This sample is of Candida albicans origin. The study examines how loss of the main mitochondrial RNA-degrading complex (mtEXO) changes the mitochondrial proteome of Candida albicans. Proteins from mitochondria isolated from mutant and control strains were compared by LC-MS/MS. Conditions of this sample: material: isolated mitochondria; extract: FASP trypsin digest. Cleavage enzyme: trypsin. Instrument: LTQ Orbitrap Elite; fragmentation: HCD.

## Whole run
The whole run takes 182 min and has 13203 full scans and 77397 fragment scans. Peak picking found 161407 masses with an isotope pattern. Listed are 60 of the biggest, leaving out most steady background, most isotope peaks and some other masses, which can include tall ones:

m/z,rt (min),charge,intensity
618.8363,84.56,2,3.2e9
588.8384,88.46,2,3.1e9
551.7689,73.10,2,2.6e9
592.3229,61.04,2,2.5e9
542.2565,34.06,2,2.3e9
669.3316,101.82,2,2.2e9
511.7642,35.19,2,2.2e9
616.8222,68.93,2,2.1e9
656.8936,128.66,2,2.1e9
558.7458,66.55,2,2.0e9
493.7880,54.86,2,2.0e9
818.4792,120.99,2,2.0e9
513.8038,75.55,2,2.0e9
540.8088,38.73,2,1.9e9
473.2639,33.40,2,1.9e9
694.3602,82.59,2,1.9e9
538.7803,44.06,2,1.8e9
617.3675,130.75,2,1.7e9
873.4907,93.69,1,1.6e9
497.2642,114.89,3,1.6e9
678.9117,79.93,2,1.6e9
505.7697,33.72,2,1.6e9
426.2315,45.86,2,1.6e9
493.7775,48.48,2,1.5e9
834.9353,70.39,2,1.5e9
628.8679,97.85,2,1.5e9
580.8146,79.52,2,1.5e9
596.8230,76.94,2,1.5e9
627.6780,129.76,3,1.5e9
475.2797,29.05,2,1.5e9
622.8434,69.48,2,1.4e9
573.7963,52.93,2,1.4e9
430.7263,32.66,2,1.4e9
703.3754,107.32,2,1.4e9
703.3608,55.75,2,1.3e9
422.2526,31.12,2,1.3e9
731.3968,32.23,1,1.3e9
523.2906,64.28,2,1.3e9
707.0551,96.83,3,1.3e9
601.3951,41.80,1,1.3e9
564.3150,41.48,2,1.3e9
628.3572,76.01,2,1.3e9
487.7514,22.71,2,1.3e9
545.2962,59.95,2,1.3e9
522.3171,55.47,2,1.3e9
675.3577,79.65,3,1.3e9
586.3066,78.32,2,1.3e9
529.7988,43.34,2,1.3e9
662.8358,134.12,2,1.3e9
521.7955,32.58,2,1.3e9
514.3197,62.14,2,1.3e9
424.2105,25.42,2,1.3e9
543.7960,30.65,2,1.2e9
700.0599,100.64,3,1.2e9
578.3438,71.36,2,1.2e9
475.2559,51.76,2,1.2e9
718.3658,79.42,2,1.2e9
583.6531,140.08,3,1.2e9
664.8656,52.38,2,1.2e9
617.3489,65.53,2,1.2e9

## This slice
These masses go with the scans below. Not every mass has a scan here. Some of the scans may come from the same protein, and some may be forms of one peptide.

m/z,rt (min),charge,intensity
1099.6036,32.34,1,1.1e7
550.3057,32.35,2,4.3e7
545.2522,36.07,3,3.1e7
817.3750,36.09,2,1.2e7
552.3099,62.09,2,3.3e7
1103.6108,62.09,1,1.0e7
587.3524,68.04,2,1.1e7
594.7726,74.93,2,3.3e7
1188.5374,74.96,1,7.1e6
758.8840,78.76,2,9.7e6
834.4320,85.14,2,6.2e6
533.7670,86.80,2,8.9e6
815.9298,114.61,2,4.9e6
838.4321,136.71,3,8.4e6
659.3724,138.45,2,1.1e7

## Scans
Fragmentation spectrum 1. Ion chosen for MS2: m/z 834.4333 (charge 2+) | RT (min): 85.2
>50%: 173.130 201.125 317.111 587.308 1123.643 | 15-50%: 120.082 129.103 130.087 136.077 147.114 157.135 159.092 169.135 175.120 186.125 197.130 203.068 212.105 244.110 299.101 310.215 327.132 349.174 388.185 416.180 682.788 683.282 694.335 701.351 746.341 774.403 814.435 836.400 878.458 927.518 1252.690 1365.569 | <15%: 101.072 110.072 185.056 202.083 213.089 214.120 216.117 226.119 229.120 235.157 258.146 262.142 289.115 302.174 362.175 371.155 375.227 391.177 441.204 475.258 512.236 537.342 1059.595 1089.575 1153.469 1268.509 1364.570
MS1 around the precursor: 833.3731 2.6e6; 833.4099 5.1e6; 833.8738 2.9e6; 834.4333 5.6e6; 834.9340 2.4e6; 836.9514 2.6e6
Best hit: DSNVEPVLINPDVEK
How sure: secure
Annotation: y1-18 (129.103), y1-17 (130.087), y1 (147.114), b2-18 (185.056), b2 (203.068), y2-18 (258.146), a3 (289.115), b3-18 (299.101), int. PVL (310.215), b3 (317.111), int. NPD (327.132), y3 (375.227), a4 (388.185), b4 (416.180), int. PDVE (441.204), int. PVLIN (537.342), y5 (587.308), y6 (701.351), y7 (814.435), y8 (927.518), y10 (1123.643), y11 (1252.690)
Likely interfering peptide: SLTPNDYESFYSDK [z=2] - b2 (201.125), y2 (262.142), b3 (302.174), y3 (349.174), y4 (512.236), y6 (746.341), y9 (1153.469), y11 (1364.570)

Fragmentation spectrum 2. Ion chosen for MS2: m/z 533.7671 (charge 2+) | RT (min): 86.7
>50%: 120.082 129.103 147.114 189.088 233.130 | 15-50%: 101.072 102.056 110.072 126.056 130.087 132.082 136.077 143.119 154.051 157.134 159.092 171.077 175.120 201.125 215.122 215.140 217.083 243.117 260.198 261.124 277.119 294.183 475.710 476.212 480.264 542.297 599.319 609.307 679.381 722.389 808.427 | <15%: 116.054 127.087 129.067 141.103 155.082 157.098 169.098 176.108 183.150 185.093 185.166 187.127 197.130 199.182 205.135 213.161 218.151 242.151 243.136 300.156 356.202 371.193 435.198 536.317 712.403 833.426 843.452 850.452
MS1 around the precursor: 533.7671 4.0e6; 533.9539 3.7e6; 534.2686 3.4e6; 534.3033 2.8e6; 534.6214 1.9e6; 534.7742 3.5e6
Best hit: DTLQEYAAR
How sure: outside chance
Annotation: Imm-Q (101.072), Imm-E (102.056), Imm-Y (136.077), y1 (175.120), a2 (189.088), b2 (217.083), y4 (480.264), y5 (609.307), y7-17 (833.426), y7 (850.452)

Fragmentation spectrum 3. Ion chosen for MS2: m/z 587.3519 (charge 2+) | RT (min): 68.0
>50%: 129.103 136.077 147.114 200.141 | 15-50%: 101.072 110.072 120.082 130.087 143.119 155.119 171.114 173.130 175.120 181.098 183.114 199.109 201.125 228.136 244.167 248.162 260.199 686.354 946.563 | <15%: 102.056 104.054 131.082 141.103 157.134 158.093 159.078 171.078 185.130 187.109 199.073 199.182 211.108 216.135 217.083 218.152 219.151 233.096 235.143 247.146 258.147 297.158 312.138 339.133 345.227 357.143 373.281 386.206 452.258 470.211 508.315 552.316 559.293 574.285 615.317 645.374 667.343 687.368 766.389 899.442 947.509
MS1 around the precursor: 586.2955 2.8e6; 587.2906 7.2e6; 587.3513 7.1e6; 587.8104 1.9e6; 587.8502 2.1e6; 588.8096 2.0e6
Best hit: NLSTNSALIIK
How sure: uncertain
Annotation: y1-18 (129.103), y1-17 (130.087), y1 (147.114), a2 (200.141), b2-17 (211.108), b2 (228.136), y2 (260.199), b3-18 (297.158), y3 (373.281), int. NSAL (386.206), y9 (946.563)

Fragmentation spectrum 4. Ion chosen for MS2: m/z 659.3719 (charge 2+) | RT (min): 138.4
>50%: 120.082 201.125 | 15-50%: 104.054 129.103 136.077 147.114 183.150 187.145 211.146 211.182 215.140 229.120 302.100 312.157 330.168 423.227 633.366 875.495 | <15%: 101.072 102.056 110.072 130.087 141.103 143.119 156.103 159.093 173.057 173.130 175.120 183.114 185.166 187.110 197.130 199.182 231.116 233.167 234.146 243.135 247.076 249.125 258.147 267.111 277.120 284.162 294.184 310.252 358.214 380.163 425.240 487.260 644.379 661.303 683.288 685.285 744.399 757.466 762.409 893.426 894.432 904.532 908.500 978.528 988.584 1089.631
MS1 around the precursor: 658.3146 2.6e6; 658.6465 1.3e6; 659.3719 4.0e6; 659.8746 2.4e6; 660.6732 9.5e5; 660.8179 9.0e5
Best hit: DITILEPIFEK
How sure: secure
Annotation: Imm-E (102.056), Imm-F (120.082), y1-18 (129.103), y1-17 (130.087), y1 (147.114), int. PI-28 (183.150), int. IT-28 (187.145), int. IT-18 (197.130), a2 (201.125), int. PI (211.146), int. IT (215.140), b2 (229.120), int. LE (243.135), int. FE-28 (249.125), y2-18 (258.147), int. FE (277.120), b3-18 (312.157), b3 (330.168), int. PIF (358.214), y3 (423.227), b4-18 (425.240), int. EPIF (487.260), y5 (633.366), y6-18 (744.399), y6 (762.409), y7 (875.495), y8 (988.584), y9 (1089.631)

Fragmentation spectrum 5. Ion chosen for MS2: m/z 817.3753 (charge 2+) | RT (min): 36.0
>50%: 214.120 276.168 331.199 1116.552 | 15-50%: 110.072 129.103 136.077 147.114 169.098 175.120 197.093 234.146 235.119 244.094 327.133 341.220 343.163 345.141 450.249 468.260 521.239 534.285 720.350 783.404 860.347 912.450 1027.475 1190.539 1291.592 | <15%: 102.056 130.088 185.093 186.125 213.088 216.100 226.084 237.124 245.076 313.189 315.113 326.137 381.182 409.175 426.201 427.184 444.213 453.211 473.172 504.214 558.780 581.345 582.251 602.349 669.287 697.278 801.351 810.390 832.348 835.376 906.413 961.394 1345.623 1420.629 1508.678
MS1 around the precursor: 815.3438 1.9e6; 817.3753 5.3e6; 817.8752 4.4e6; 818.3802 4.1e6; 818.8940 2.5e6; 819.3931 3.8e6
Best hit: VNETYDESDLHPSK
How sure: secure
Annotation: Imm-E (102.056), Imm-H (110.072), y1-18 (129.103), y1-17 (130.088), Imm-Y (136.077), y1 (147.114), int. PS (185.093), a2 (186.125), b2-17 (197.093), b2 (214.120), int. NE-28 (216.100), int. NE-18 (226.084), y2 (234.146), int. HP (235.119), int. NE (244.094), int. DE (245.076), y3-18 (313.189), b3-17 (326.137), int. NET-18 (327.133), y3 (331.199), b3 (343.163), int. NET (345.141), b4-18 (426.201), b4-17 (427.184), b4 (444.213), y4-18 (450.249), int. SDLH (453.211), y4 (468.260), y5 (581.345), y7 (783.404), y8 (912.450), y9 (1027.475), y10 (1190.539), y11 (1291.592), y12 (1420.629)

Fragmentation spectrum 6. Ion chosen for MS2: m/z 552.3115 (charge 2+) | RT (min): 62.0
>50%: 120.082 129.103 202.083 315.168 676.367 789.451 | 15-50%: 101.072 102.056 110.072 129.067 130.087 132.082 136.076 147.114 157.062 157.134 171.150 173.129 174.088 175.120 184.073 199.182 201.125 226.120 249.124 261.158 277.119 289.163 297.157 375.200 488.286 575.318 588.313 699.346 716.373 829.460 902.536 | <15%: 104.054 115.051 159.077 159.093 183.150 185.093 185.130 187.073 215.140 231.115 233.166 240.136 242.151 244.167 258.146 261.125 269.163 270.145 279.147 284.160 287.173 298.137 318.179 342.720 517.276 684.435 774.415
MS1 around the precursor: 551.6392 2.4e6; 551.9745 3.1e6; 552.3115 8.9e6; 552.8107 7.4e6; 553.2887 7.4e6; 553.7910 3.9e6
Best hit: NSLITSLGGNK
How sure: secure
Annotation: y1-18 (129.103), y1-17 (130.087), y1 (147.114), a2 (174.088), b2-18 (184.073), b2 (202.083), int. SLG-18 (240.136), int. SLG (258.146), y2 (261.158), a3 (287.173), b3-18 (297.157), b3 (315.168), y3 (318.179), y4 (375.200), y5 (488.286), y6 (575.318), y7 (676.367), y8 (789.451), y9 (902.536)

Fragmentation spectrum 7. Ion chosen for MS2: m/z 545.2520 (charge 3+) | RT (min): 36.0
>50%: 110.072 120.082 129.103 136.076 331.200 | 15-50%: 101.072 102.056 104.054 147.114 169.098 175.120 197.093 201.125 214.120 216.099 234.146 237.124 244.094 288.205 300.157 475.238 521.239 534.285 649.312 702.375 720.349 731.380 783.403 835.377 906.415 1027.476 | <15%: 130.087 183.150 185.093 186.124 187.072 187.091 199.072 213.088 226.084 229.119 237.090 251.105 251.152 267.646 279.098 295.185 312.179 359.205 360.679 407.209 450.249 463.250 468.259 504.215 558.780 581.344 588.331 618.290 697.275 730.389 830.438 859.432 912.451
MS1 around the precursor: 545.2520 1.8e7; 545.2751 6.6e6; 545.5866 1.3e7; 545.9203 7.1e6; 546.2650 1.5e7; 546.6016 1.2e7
The same neutral mass as scan 5, at another charge and at about the same time. Recurring here: that scan's y1, y2, y3, y4, y5, y7, y8 and y9.
Best hit: VNETYDESDLHPSK
How sure: secure
Annotation: Imm-E (102.056), Imm-H (110.072), y1-18 (129.103), y1-17 (130.087), Imm-Y (136.076), y1 (147.114), a2 (186.124), b2-17 (197.093), b2 (214.120), y2 (234.146), y3 (331.200), y4-18 (450.249), y4 (468.259), y5 (581.344), y7 (783.403), y8 (912.451), y9 (1027.476)

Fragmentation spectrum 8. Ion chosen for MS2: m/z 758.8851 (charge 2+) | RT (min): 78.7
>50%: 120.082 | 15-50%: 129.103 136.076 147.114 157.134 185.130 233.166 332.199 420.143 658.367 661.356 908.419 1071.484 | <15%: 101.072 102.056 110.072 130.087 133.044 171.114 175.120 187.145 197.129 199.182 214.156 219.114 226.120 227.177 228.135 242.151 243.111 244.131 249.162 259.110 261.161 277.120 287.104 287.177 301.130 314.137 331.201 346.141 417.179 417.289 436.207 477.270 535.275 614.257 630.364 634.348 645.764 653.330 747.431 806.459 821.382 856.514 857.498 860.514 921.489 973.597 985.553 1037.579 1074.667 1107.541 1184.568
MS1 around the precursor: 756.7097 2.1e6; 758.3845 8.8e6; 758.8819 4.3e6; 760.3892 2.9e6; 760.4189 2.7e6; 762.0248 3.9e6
Best hit: LAFIYSC(cam)PSGSSVK isolated at M+1
How sure: secure
Annotation: Imm-F (120.082), y1-18 (129.103), y1-17 (130.087), Imm-C(cam) (133.044), Imm-Y (136.076), y1 (147.114), a2 (157.134), b2 (185.130), int. AF (219.114), int. FI-28 (233.166), int. FI (261.161), b3 (332.199), y5 (477.270), y7 (661.356), y8 (821.382), y9 (908.419), y10 (1071.484), y11 (1184.568)

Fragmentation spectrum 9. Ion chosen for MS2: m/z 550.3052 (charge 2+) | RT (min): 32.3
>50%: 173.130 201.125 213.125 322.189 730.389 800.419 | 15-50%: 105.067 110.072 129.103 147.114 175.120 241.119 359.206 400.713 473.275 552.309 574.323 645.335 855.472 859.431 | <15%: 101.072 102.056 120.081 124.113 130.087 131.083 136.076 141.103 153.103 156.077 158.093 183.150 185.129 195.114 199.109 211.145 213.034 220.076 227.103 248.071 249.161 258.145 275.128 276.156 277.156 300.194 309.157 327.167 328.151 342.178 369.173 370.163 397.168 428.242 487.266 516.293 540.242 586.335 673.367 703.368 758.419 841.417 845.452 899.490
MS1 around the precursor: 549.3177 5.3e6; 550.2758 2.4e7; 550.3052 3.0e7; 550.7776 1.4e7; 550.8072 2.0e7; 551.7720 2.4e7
Best hit: TVVPETPTQK
How sure: secure
Annotation: Imm-Q (101.072), Imm-E (102.056), y1-18 (129.103), y1-17 (130.087), y1 (147.114), a2 (173.130), b2 (201.125), y2-17 (258.145), b3 (300.194), int. PTQ-18 (309.157), int. PTQ (327.167), int. PET (328.151), y7^2 (400.713), y4 (473.275), y5 (574.323), y6 (703.368), y7 (800.419), y8 (899.490)

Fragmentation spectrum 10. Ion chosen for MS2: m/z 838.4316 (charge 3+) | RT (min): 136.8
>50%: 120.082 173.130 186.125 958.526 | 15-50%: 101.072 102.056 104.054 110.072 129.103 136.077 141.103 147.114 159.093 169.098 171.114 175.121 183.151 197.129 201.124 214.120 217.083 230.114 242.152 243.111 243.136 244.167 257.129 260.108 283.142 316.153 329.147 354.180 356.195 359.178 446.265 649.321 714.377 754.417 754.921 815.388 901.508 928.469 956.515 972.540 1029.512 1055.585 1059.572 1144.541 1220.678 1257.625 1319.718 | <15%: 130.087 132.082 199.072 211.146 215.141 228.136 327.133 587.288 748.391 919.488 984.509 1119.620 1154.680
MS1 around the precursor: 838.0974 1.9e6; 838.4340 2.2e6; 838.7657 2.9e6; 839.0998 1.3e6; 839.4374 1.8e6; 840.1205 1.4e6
Best hit: SIDTQIEINQLIDTLNNHTSSR isolated at M+1
How sure: probable
Annotation: Imm-Q (101.072), Imm-E (102.056), Imm-H (110.072), a2 (173.130), y1 (175.121), b2 (201.124), b3 (316.153), int. INQ (356.195), y5 (587.288), y7 (815.388), y8 (928.469), y17^2 (984.509), y9 (1029.512), y10 (1144.541), y11 (1257.625)

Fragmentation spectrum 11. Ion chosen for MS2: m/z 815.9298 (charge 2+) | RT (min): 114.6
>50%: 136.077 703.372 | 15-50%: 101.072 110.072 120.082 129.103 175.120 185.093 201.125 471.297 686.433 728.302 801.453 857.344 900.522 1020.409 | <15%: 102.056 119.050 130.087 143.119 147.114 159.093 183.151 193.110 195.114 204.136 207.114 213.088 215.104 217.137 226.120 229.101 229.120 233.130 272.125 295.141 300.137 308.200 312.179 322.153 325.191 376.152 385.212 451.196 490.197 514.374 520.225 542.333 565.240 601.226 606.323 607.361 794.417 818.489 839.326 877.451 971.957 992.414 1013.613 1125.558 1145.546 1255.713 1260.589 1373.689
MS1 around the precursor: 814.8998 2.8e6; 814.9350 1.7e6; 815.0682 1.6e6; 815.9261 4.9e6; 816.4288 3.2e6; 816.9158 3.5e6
Best hit: DPYNQLVN(deam)GDLIIR
How sure: secure
Annotation: Imm-Q (101.072), Imm-Y (136.077), y1 (175.120), a2 (185.093), b2 (213.088), int. VN(deam)G (272.125), b3 (376.152), int. LVN(deam)G (385.212), b4 (490.197), y4 (514.374), b5-17 (601.226), y7 (801.453), y8 (900.522), y9 (1013.613), y11 (1255.713)

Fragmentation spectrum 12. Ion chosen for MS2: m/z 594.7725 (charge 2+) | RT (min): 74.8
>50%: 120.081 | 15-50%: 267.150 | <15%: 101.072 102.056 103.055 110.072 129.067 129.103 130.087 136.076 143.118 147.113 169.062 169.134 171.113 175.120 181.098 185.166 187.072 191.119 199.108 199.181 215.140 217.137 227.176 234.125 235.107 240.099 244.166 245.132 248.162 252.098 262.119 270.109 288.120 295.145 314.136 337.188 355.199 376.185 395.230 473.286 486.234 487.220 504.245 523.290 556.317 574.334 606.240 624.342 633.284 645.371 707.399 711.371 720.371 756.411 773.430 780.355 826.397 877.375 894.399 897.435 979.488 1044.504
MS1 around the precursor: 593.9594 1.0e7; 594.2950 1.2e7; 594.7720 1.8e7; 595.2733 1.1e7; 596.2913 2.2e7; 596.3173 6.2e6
Best hit: FFNFEQNDK
How sure: secure
Annotation: Imm-Q (101.072), Imm-E (102.056), Imm-F (120.081), y1-18 (129.103), y1-17 (130.087), y1 (147.113), int. FN-28 (234.125), int. FN (262.119), a2 (267.150), b2 (295.145), y3 (376.185), y4-18 (486.234), y4-17 (487.220), y4 (504.245), y5 (633.284), y6 (780.355), y7-17 (877.375), y7 (894.399)
Likely interfering peptide: EGTIPTDYEQATGLQR [z=3] - y1 (175.120), b2 (187.072), b3 (288.120), y4 (473.286), y5 (574.334), y6 (645.371), y7 (773.430)

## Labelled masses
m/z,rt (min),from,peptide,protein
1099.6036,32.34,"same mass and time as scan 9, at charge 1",TVVPETPTQK,MDJ1
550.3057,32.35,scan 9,TVVPETPTQK,MDJ1
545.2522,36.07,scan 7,VNETYDESDLHPSK,MDJ1
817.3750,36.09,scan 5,VNETYDESDLHPSK,MDJ1
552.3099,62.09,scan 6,NSLITSLGGNK,ADF-H domain-containing protein (A0A1D8PHR2)
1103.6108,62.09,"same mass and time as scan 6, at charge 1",NSLITSLGGNK,ADF-H domain-containing protein (A0A1D8PHR2)
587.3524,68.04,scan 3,NLSTNSALIIK (uncertain),"ADF-H domain-containing protein (A0A1D8PHR2), if the peptide is right"
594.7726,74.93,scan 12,FFNFEQNDK,MDJ1
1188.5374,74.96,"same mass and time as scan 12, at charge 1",FFNFEQNDK,MDJ1
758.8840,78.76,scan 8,LAFIYSC(cam)PSGSSVK isolated at M+1,ADF-H domain-containing protein (A0A1D8PHR2)
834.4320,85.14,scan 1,DSNVEPVLINPDVEK,CCR4-NOT core subunit (A0A1D8PC71)
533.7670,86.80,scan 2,DTLQEYAAR (only a guess),"CCR4-NOT core subunit (A0A1D8PC71), if the peptide is right"
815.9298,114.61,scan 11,DPYNQLVN(deam)GDLIIR,MDJ1
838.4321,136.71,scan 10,SIDTQIEINQLIDTLNNHTSSR isolated at M+1,ADF-H domain-containing protein (A0A1D8PHR2)
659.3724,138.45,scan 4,DITILEPIFEK,ADF-H domain-containing protein (A0A1D8PHR2)

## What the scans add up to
- Scans 4, 6, 8 and 10: 4 peptides of ADF-H domain-containing protein (CAALFM_C206770WA, A0A1D8PHR2). These scans cover residues 55-65, 111-121, 262-283 and 298-311 of its 406 residues. Scan 3 may belong here too.
- Scans 5, 7, 9, 11 and 12: 4 peptides of DnaJ homolog 1, mitochondrial (MDJ1, A0A1D8PNQ8). These scans cover residues 310-323, 407-416, 450-463 and 474-482 of its 488 residues.